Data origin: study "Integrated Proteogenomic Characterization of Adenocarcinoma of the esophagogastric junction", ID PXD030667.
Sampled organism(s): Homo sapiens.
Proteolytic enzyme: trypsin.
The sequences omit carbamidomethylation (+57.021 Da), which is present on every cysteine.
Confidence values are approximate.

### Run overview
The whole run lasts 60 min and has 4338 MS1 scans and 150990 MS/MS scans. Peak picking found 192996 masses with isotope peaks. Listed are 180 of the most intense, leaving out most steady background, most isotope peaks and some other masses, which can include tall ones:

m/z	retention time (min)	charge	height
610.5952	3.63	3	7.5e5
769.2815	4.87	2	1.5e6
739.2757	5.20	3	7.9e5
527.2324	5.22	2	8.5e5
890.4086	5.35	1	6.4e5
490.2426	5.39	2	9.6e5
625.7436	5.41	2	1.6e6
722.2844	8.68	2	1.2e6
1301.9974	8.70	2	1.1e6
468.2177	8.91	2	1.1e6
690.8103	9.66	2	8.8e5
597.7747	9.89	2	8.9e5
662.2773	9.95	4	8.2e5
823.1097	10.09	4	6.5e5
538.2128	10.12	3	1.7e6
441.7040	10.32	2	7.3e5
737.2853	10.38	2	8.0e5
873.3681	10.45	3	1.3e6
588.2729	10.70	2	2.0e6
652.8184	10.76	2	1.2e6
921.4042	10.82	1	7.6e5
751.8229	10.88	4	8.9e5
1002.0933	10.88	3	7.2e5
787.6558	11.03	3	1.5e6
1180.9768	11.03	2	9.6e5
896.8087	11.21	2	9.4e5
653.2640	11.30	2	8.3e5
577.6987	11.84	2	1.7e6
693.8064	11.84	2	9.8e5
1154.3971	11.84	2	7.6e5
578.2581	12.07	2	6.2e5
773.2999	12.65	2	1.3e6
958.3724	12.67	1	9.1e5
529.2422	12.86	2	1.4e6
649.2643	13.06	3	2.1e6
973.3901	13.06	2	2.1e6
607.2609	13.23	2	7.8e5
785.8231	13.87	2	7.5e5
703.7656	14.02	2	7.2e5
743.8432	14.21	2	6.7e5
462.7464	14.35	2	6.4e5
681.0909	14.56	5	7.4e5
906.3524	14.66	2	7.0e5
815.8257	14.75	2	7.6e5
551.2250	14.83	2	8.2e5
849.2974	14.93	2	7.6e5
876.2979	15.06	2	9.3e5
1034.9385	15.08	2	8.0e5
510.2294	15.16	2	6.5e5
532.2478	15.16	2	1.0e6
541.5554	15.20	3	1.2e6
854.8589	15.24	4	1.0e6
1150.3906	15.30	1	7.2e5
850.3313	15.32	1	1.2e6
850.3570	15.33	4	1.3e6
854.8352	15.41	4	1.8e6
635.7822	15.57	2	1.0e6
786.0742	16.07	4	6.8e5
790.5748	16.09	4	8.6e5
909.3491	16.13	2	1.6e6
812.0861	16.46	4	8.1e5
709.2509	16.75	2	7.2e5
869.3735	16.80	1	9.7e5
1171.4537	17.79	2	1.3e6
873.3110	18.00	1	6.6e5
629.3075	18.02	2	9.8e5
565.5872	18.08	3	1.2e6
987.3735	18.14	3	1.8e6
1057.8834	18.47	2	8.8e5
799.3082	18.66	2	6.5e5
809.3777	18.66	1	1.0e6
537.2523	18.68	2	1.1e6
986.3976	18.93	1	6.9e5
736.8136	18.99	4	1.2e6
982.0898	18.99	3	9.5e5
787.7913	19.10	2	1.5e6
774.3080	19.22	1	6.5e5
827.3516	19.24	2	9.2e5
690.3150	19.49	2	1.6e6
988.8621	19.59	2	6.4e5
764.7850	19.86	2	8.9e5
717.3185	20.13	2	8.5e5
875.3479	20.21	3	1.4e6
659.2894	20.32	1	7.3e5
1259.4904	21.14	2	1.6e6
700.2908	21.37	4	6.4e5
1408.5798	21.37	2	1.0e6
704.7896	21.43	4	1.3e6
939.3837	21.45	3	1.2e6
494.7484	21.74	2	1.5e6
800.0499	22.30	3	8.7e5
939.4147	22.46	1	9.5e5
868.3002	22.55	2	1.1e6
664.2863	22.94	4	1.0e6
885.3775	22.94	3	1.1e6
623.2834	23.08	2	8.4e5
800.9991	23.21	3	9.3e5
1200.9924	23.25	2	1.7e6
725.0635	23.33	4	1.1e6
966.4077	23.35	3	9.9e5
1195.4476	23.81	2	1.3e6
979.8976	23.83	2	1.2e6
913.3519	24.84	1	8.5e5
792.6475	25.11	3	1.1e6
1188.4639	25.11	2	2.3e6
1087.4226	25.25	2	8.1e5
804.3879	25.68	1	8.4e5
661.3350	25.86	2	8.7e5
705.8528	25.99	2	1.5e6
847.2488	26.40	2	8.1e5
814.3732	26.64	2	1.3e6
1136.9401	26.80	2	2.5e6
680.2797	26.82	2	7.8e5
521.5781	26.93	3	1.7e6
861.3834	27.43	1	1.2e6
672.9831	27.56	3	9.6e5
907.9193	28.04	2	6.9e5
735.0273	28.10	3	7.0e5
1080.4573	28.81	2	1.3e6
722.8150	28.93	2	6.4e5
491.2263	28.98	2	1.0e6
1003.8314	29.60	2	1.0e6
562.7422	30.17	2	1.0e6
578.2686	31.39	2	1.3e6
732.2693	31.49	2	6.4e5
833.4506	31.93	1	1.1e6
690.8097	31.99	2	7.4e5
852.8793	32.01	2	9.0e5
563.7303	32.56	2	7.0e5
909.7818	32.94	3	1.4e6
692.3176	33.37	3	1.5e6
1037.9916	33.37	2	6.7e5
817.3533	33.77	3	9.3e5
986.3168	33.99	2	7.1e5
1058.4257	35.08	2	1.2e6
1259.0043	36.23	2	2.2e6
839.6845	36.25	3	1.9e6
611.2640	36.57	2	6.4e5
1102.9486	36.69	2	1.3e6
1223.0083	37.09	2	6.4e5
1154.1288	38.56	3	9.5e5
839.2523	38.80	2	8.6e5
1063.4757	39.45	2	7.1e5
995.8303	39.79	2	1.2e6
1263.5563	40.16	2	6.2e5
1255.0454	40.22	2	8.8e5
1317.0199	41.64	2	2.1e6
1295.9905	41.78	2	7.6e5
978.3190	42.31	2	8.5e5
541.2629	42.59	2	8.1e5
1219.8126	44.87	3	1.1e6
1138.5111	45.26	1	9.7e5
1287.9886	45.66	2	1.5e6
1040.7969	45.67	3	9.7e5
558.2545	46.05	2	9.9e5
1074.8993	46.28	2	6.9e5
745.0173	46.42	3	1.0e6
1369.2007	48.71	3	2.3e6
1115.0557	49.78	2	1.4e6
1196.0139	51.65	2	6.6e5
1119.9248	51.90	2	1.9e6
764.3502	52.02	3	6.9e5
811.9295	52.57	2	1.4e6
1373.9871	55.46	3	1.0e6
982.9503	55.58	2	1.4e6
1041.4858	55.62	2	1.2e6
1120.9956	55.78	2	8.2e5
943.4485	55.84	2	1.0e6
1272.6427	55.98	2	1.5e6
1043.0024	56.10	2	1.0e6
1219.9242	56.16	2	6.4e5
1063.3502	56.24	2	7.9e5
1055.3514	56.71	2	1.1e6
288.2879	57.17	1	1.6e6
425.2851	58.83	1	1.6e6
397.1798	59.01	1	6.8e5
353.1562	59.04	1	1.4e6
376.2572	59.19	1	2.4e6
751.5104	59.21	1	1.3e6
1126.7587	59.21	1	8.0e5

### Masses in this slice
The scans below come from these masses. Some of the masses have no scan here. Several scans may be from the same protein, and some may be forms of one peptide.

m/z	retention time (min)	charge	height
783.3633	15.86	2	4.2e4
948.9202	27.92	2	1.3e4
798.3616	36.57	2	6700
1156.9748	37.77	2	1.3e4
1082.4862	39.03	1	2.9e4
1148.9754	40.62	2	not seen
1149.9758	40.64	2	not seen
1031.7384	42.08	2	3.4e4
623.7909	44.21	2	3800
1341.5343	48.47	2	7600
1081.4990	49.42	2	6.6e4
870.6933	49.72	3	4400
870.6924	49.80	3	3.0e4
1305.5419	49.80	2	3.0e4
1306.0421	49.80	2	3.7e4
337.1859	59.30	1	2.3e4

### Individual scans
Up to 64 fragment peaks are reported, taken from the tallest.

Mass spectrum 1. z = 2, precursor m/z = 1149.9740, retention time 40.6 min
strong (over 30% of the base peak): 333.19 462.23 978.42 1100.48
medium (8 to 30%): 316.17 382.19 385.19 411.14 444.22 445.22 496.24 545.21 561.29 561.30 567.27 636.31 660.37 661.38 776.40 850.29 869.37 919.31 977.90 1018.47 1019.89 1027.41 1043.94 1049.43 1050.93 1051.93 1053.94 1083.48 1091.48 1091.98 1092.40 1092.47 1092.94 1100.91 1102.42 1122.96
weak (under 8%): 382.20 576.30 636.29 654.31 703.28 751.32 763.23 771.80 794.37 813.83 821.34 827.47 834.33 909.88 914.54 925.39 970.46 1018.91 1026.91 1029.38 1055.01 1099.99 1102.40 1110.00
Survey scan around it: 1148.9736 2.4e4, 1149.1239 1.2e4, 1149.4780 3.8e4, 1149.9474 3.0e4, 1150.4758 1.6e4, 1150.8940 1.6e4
Peaks accounted for: 333.19 = y2 | 462.23 = y3 | 561.30 = y4 | 660.37 = y5 | 1018.47 = y8 | 1026.91 = y17^2 | 382.20 = b3 | 496.24 = b4 | 567.27 = b5 | 654.31 = b6 | 316.17 = y2-NH3 | 444.22 = y3-H2O | 813.83 = y13-NH3^2 | 636.29 = b6-H2O | 751.32 = b7-H2O | 919.31 = b8-NH3 | 869.37 = b16-H3PO4^2 | 1099.99 = precursor-H3PO4^2 | 661.38 = y5 iso1 | 1027.41 = y17^2 iso1 | 1100.48 = precursor-H3PO4^2 iso1
Suggested sequence: LMHNASDS[+79.9663]EVDQDDVVEWK as its M+2 isotope [50%]; alternatively LMHNAS[+79.9663]DSEVDQDDVVEWK as its M+2 isotope [40%]; alternatively LMHNASDS[+79.9663]EVDQ[+0.9840]DDVVEWK as its M+1 isotope [5%]
From: Activity-dependent neuroprotector homeobox protein (ADNP, Q9H2P0)

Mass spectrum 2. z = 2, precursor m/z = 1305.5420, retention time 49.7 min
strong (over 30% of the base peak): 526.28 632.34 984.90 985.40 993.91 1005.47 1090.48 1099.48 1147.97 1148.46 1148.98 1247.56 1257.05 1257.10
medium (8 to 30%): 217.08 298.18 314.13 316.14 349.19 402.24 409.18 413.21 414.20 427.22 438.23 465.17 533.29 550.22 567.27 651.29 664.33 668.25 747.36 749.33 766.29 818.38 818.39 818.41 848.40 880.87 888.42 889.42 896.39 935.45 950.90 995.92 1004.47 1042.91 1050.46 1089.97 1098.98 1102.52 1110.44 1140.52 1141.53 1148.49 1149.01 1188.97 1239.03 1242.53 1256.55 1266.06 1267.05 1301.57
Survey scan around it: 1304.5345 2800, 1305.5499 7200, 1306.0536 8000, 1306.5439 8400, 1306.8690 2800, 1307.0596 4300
Peaks accounted for: 402.24 = y3 | 632.34 = y5 | 747.36 = y6 | 818.39 = y7 | 1004.47 = y8 | 1141.53 = y9 | 1301.57 = y10 | 1042.91 = y17^2 | 1147.97 = y19^2 | 217.08 = b2 | 413.21 = b4 | 526.28 = b5 | 993.91 = y17-H3PO4^2 | 1050.46 = y18-H3PO4^2 | 1098.98 = y19-H3PO4^2 | 1148.49 = y20-H3PO4^2 | 1188.97 = y20-NH3^2 | 1256.55 = precursor-H3PO4^2 | 298.18 = PLS internal | 1005.47 = y8 iso1 | 1148.46 = y19^2 iso1
Suggested sequence: TDVPLSS[+79.9663]AEEAECHWADTELNR [60%]; alternatively TDVPLS[+79.9663]SAEEAECHWADTELNR [35%]
From: Protein O-linked-mannose beta-1,2-N-acetylglucosaminyltransferase 1 (POMGNT1, Q8WZA1)

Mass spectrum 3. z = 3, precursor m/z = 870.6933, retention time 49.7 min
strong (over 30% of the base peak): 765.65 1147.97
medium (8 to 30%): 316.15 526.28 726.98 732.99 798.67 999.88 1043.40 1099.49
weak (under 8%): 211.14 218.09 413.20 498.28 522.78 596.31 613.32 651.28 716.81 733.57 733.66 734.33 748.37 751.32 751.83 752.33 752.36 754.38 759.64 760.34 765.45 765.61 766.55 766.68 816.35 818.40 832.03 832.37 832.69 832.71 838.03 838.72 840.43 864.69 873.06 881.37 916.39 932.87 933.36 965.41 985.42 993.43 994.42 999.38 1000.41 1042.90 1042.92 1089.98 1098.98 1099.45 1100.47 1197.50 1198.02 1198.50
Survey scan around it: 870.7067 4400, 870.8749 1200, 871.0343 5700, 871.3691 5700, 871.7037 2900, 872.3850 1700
Peaks accounted for: 818.40 = y7 | 651.28 = y10^2 | 751.32 = y12^2 | 999.38 = y16^2 | 1042.90 = y17^2 | 1099.45 = y18^2 | 1147.97 = y19^2 | 765.65 = y19^3 | 1197.50 = y20^2 | 798.67 = y20^3 | 316.15 = b3 | 413.20 = b4 | 526.28 = b5 | 613.32 = b6 | 1098.98 = y19-H3PO4^2 | 838.03 = precursor-H3PO4^3 | 864.69 = precursor-H2O^3 | 751.83 = y12^2 iso1 | 752.33 = y12^2 iso2 | 1099.49 = y19-H3PO4^2 iso1
Suggested sequence: TDVPLSS[+79.9663]AEEAECHWADTELNR [85%]
From: Protein O-linked-mannose beta-1,2-N-acetylglucosaminyltransferase 1 (POMGNT1, Q8WZA1)

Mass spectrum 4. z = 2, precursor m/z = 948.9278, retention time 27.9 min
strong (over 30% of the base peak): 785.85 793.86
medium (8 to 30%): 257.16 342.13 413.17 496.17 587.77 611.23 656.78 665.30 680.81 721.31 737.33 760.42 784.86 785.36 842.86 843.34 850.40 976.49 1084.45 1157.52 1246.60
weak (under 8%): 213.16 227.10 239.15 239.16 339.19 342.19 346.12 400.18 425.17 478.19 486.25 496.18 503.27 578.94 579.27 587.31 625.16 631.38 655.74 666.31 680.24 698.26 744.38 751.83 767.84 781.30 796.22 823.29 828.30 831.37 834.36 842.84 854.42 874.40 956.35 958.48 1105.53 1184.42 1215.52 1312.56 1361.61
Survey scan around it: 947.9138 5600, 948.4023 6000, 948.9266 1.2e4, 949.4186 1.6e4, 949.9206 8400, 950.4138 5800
Peaks accounted for: 503.27 = y4 | 631.38 = y5 | 760.42 = y6 | 976.49 = y8 | 1105.53 = y9 | 842.86 = y14^2 | 213.16 = b2 | 486.25 = y4-NH3 | 958.48 = y8-H2O | 680.81 = y12-H3PO4^2 | 793.86 = y14-H3PO4^2 | 850.40 = y15-H3PO4^2 | 342.13 = PED internal | 346.12 = ESE internal | 413.17 = PEDA internal
Suggested sequence: VIPEDAS[+79.9663]ESEEKLDQK [95%]
From: Activity-dependent neuroprotector homeobox protein (ADNP, Q9H2P0)

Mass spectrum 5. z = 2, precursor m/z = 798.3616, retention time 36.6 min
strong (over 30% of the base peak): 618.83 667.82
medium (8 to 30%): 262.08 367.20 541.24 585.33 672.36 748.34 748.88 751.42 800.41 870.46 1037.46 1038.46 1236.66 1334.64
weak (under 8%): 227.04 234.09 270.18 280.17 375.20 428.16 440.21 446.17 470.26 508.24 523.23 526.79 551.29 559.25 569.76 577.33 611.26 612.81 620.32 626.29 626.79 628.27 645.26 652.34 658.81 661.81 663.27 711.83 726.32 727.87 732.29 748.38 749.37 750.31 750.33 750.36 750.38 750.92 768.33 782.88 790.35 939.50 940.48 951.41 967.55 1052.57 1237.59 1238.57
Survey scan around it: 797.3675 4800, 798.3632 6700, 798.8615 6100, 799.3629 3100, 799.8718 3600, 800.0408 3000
Peaks accounted for: 375.20 = y3 | 585.33 = y5 | 672.36 = y6 | 870.46 = y8 | 1037.46 = y9 | 1334.64 = y12 | 667.82 = y12^2 | 262.08 = b2 | 446.17 = b4 | 559.25 = b5 | 1052.57 = y10-H3PO4 | 526.79 = y10-H3PO4^2 | 1236.66 = y12-H3PO4 | 618.83 = y12-H3PO4^2 | 658.81 = y12-H2O^2 | 428.16 = b4-H2O | 541.24 = b5-H2O | 628.27 = b6-H3PO4 | 234.09 = a2 | 749.37 = precursor-H3PO4^2 | 1038.46 = y9 iso1
Suggested sequence: TCPSLS[+79.9663]PTSPLNNK [99%]
From: E3 SUMO-protein ligase PIAS1 (PIAS1, O75925)

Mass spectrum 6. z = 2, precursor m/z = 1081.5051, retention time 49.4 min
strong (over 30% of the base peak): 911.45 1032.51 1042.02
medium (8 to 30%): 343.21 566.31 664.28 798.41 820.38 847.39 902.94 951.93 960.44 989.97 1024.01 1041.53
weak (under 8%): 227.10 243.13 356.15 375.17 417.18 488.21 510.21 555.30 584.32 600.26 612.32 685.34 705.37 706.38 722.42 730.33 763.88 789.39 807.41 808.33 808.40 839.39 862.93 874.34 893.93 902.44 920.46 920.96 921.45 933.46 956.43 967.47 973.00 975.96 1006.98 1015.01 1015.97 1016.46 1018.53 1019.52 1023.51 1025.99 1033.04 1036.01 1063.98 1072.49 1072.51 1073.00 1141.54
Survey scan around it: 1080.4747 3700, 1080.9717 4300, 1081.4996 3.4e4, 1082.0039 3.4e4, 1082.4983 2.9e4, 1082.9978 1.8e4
Peaks accounted for: 343.21 = y3 | 510.21 = y4 | 664.28 = y6 | 820.38 = y7 | 933.46 = y8 | 847.39 = y14^2 | 960.44 = y16^2 | 243.13 = b2 | 956.43 = b8 | 566.31 = y6-H3PO4 | 862.93 = y15-H3PO4^2 | 911.45 = y16-H3PO4^2 | 951.93 = y16-NH3^2 | 1015.97 = y17-H2O^2 | 789.39 = b13-H2O^2 | 1032.51 = precursor-H3PO4^2 | 1073.00 = precursor-NH3^2 | 227.10 = EP internal | 488.21 = PFEN internal | 600.26 = PEPFE internal | 1016.46 = y17-H2O^2 iso1
Suggested sequence: IEPEPFENCLLRPGS[+79.9663]PAR [99%]
From: Glutathione synthetase (GSS, P48637)

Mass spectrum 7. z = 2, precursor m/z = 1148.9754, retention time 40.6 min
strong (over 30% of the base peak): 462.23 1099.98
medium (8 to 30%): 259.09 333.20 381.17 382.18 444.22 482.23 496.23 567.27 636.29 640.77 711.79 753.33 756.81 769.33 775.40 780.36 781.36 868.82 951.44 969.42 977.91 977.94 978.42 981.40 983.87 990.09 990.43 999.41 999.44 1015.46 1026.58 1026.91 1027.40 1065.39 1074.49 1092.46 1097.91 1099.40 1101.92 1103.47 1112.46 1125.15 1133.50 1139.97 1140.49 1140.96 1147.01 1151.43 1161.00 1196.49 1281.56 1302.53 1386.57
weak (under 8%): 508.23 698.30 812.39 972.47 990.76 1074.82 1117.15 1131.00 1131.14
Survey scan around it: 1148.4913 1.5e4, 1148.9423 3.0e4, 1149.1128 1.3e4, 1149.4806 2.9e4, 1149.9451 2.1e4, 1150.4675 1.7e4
Peaks accounted for: 333.20 = y2 | 462.23 = y3 | 775.40 = y6 | 1133.50 = y9 | 1026.91 = y17^2 | 382.18 = b3 | 496.23 = b4 | 567.27 = b5 | 769.33 = b7 | 1065.39 = b9 | 868.82 = b15^2 | 444.22 = y3-H2O | 977.91 = y17-H3PO4^2 | 636.29 = b6-H2O | 1099.98 = precursor-H3PO4^2 | 1139.97 = precursor-H2O^2 | 978.42 = y17-H3PO4^2 iso1
Suggested sequence: LMHNASDS[+79.9663]EVDQDDVVEWK [80%]; alternatively LMHNAS[+79.9663]DSEVDQDDVVEWK [20%]
From: Activity-dependent neuroprotector homeobox protein (ADNP, Q9H2P0)

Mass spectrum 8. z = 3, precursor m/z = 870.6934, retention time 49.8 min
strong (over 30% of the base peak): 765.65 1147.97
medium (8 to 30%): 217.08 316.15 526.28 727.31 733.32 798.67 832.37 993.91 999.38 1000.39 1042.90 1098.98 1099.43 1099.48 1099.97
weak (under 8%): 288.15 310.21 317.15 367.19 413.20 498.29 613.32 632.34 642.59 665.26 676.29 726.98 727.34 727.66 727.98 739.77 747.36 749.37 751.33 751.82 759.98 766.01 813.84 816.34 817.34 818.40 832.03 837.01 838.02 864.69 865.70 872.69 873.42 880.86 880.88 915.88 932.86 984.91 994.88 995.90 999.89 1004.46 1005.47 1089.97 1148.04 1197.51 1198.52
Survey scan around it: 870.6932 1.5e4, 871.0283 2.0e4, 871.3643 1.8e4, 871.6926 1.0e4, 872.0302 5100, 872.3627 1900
Same precursor as scan 3 and at about the same time. Recurring here: scan 3's y12^2, y16^2, y17^2, y18^2, y19^2, y19^3, y20^2 and y20^3.
Peaks accounted for: 632.34 = y5 | 747.36 = y6 | 818.40 = y7 | 1004.46 = y8 | 751.33 = y12^2 | 915.88 = y15^2 | 999.38 = y16^2 | 1042.90 = y17^2 | 1099.43 = y18^2 | 1147.97 = y19^2 | 765.65 = y19^3 | 1197.51 = y20^2 | 798.67 = y20^3 | 217.08 = b2 | 316.15 = b3 | 413.20 = b4 | 526.28 = b5 | 613.32 = b6 | 993.91 = y17-H3PO4^2 | 1098.98 = y19-H3PO4^2 | 288.15 = a3 | 498.29 = a5 | 838.02 = precursor-H3PO4^3 | 864.69 = precursor-H2O^3 | 1099.48 = y19-H3PO4^2 iso1
Suggested sequence: TDVPLSS[+79.9663]AEEAECHWADTELNR [95%]
From: Protein O-linked-mannose beta-1,2-N-acetylglucosaminyltransferase 1 (POMGNT1, Q8WZA1)

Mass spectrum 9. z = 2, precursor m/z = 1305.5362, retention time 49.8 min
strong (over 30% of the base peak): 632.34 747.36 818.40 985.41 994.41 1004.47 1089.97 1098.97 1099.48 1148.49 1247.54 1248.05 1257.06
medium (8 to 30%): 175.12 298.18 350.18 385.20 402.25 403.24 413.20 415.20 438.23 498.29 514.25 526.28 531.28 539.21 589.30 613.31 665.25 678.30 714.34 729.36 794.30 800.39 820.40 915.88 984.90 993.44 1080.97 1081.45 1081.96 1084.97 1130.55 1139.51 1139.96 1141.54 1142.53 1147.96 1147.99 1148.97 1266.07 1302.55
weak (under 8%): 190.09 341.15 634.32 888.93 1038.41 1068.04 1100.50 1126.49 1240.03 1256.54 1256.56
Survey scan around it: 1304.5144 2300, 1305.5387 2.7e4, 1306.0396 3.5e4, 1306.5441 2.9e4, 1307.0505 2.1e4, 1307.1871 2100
The same neutral mass as scan 3, at another charge and at about the same time. Recurring here: that scan's b4, b5, b6, y7 and y19^2.
Peaks accounted for: 175.12 = y1 | 402.25 = y3 | 531.28 = y4 | 632.34 = y5 | 747.36 = y6 | 818.40 = y7 | 1004.47 = y8 | 1141.54 = y9 | 915.88 = y15^2 | 1147.96 = y19^2 | 413.20 = b4 | 526.28 = b5 | 613.31 = b6 | 514.25 = y4-NH3 | 729.36 = y6-H2O | 800.39 = y7-H2O | 1098.97 = y19-H3PO4^2 | 1148.49 = y20-H3PO4^2 | 385.20 = a4 | 498.29 = a5 | 1256.56 = precursor-H3PO4^2 | 665.25 = PLSS[+79.9663]AE internal | 1099.48 = y19-H3PO4^2 iso1
Suggested sequence: TDVPLSS[+79.9663]AEEAECHWADTELNR [85%]; alternatively TDVPLS[+79.9663]SAEEAECHWADTELNR [15%]
From: Protein O-linked-mannose beta-1,2-N-acetylglucosaminyltransferase 1 (POMGNT1, Q8WZA1)

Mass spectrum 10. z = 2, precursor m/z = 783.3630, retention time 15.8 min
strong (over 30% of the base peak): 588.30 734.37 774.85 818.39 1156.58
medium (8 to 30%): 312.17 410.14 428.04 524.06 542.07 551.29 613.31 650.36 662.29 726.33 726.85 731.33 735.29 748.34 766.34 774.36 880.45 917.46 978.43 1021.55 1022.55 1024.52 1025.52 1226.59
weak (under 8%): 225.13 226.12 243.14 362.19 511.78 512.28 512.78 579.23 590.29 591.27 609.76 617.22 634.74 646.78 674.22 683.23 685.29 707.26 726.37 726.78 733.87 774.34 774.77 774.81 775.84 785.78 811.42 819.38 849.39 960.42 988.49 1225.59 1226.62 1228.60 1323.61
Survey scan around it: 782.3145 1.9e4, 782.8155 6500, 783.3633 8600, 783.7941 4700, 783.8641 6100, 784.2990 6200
Peaks accounted for: 588.30 = y5 | 818.39 = y7 | 917.46 = y8 | 988.49 = y9 | 1156.58 = y11 | 1323.61 = y12 | 662.29 = y12^2 | 726.33 = y13^2 | 243.14 = b2 | 410.14 = b3 | 748.34 = b7 | 849.39 = b8 | 978.43 = b9 | 1225.59 = y12-H3PO4 | 613.31 = y12-H3PO4^2 | 225.13 = b2-H2O | 226.12 = b2-NH3 | 312.17 = b3-H3PO4 | 551.29 = b6-H3PO4 | 650.36 = b7-H3PO4 | 731.33 = b7-NH3 | 880.45 = b9-H3PO4 | 960.42 = b9-H2O | 734.37 = precursor-H3PO4^2 | 774.36 = precursor-H2O^2 | 774.85 = precursor-NH3^2
Suggested sequence: NKS[+79.9663]PAAVTEPETNK [99%]
From: Katanin p60 ATPase-containing subunit A1 (KATNA1, O75449)

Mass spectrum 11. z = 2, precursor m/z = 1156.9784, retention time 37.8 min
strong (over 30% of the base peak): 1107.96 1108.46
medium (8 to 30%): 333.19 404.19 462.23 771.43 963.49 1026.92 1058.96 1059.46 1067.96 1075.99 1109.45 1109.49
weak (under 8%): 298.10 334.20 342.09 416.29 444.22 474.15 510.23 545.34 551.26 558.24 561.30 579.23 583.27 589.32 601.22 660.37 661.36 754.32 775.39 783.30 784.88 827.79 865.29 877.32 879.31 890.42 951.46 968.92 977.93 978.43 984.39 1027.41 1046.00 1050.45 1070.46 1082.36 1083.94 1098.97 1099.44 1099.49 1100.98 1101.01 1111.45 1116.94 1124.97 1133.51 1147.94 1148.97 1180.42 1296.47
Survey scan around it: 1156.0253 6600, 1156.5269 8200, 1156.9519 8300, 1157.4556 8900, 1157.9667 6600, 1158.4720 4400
Peaks accounted for: 333.19 = y2 | 462.23 = y3 | 561.30 = y4 | 660.37 = y5 | 775.39 = y6 | 890.42 = y7 | 1133.51 = y9 | 1026.92 = y17^2 | 583.27 = b5 | 865.29 = b7 | 1180.42 = b10 | 1083.94 = b18^2 | 444.22 = y3-H2O | 977.93 = y17-H3PO4^2 | 1124.97 = precursor-CH4SO^2
Suggested sequence: LM[+15.9949]HNAS[+79.9663]DSEVDQDDVVEWK [80%]; alternatively LM[+15.9949]HNASDS[+79.9663]EVDQDDVVEWK [20%]
From: Activity-dependent neuroprotector homeobox protein (ADNP, Q9H2P0)

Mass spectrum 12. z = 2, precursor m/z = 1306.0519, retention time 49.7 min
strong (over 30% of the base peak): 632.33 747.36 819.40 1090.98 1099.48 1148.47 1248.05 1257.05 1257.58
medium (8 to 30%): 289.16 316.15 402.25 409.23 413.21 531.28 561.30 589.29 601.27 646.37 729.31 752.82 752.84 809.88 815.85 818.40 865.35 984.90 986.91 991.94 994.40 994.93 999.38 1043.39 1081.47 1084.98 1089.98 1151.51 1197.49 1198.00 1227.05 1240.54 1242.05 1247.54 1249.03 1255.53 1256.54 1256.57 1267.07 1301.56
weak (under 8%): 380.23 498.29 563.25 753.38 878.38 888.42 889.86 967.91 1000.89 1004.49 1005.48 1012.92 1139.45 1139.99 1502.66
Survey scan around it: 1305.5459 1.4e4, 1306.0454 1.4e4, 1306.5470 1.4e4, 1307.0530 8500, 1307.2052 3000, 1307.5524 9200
Peaks accounted for: 289.16 = y2 | 402.25 = y3 | 531.28 = y4 | 632.33 = y5 | 747.36 = y6 | 818.40 = y7 | 1004.49 = y8 | 1301.56 = y10 | 815.85 = y13^2 | 999.38 = y16^2 | 1197.49 = y20^2 | 316.15 = b3 | 413.21 = b4 | 1139.45 = y19-NH3^2 | 753.38 = b8-H3PO4 | 1256.57 = precursor-H3PO4^2 | 819.40 = y7 iso1 | 1198.00 = y20^2 iso1
Suggested sequence: TDVPLSS[+79.9663]AEEAECHWADTELNR as its M+1 isotope [75%]; alternatively TDVPLS[+79.9663]SAEEAECHWADTELNR as its M+1 isotope [25%]
From: Protein O-linked-mannose beta-1,2-N-acetylglucosaminyltransferase 1 (POMGNT1, Q8WZA1)

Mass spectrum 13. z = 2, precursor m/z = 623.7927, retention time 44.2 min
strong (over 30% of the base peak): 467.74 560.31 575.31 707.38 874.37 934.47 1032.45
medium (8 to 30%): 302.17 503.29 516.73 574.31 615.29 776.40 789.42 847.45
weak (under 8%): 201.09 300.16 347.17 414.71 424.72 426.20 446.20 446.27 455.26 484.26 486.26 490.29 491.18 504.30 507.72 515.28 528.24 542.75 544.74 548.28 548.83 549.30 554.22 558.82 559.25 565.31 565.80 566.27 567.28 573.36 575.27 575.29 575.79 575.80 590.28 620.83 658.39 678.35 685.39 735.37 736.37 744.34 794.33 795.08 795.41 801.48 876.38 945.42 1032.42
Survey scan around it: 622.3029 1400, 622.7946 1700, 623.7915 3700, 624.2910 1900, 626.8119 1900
Peaks accounted for: 446.27 = y4 | 503.29 = y5 | 560.31 = y6 | 707.38 = y7 | 874.37 = y8 | 945.42 = y9 | 1032.45 = y10 | 516.73 = y10^2 | 302.17 = b3 | 486.26 = y5-NH3 | 776.40 = y8-H3PO4 | 847.45 = y9-H3PO4 | 934.47 = y10-H3PO4 | 467.74 = y10-H3PO4^2 | 507.72 = y10-H2O^2 | 615.29 = precursor-NH3^2
Suggested sequence: TISAS[+79.9663]FGGLASR [99%]
From: Glutathione synthetase (GSS, P48637)

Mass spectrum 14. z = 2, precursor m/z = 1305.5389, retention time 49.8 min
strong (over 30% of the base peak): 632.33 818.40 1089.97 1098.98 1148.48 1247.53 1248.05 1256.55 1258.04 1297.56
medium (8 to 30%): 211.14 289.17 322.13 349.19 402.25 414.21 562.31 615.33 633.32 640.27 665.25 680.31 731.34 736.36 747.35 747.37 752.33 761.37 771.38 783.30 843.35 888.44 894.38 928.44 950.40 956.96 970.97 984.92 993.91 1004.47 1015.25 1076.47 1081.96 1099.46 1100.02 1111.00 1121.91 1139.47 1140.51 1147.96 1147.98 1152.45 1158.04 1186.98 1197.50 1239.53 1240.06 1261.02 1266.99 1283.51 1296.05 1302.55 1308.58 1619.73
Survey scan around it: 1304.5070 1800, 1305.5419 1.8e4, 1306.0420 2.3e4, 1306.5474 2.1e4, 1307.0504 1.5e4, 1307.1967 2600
Same neutral mass as scan 8, in a different charge state and at about the same time. Shared peaks include that scan's y5, y6, y7, y8, y19^2 and y20^2.
Peaks accounted for: 289.17 = y2 | 402.25 = y3 | 632.33 = y5 | 747.37 = y6 | 818.40 = y7 | 1004.47 = y8 | 1099.46 = y18^2 | 1147.98 = y19^2 | 1197.50 = y20^2 | 950.40 = y16-H3PO4^2 | 993.91 = y17-H3PO4^2 | 1098.98 = y19-H3PO4^2 | 1139.47 = y19-NH3^2 | 1152.45 = b20-H2O^2 | 1256.55 = precursor-H3PO4^2 | 1148.48 = y19^2 iso1
Suggested sequence: TDVPLSS[+79.9663]AEEAECHWADTELNR [85%]; alternatively TDVPLS[+79.9663]SAEEAECHWADTELNR [10%]
From: Protein O-linked-mannose beta-1,2-N-acetylglucosaminyltransferase 1 (POMGNT1, Q8WZA1)

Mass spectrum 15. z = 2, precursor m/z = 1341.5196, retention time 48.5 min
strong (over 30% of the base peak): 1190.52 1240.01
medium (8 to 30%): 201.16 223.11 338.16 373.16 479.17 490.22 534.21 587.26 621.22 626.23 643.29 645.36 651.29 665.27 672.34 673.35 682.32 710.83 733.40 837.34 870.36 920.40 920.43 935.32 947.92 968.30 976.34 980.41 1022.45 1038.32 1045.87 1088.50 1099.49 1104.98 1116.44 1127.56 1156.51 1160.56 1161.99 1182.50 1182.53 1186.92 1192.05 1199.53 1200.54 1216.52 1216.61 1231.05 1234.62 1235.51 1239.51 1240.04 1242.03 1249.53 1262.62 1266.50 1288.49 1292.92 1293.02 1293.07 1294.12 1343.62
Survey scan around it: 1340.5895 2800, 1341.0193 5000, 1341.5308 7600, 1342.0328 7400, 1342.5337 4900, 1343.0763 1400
Peaks accounted for: none
Suggested sequence: no confident match

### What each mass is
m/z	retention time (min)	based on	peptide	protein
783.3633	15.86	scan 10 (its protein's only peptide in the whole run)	NKS[+79.9663]PAAVTEPETNK	KATNA1 (rests on one peptide)
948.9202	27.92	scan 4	VIPEDAS[+79.9663]ESEEKLDQK	ADNP
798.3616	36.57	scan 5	TCPSLS[+79.9663]PTSPLNNK	PIAS1
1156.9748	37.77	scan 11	LM[+15.9949]HNAS[+79.9663]DSEVDQDDVVEWK (site uncertain)	ADNP
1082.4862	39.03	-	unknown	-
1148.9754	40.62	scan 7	LMHNASDS[+79.9663]EVDQDDVVEWK (site uncertain)	ADNP
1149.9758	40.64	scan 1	LMHNASDS[+79.9663]EVDQDDVVEWK as its M+2 isotope (modification uncertain)	ADNP
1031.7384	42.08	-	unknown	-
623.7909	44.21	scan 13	TISAS[+79.9663]FGGLASR	GSS
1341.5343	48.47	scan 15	unknown	-
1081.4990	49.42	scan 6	IEPEPFENCLLRPGS[+79.9663]PAR	GSS
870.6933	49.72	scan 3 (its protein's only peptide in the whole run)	TDVPLSS[+79.9663]AEEAECHWADTELNR	POMGNT1 (rests on one peptide)
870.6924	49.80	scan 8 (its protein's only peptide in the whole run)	TDVPLSS[+79.9663]AEEAECHWADTELNR	POMGNT1 (rests on one peptide)
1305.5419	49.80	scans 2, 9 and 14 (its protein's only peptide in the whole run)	TDVPLSS[+79.9663]AEEAECHWADTELNR (site uncertain)	POMGNT1 (rests on one peptide)
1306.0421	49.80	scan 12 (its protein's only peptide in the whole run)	TDVPLSS[+79.9663]AEEAECHWADTELNR as its M+1 isotope (site uncertain)	POMGNT1 (rests on one peptide)
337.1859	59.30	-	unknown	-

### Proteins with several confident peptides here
- Scans 1, 4, 7 and 11: 2 peptides of Activity-dependent neuroprotector homeobox protein (ADNP, Q9H2P0). These scans cover residues 915-930 and 948-966 of its 1102 residues.
- Scans 6 and 13: 2 peptides of Glutathione synthetase (GSS, P48637). These scans cover residues 147-158 and 401-418 of its 474 residues.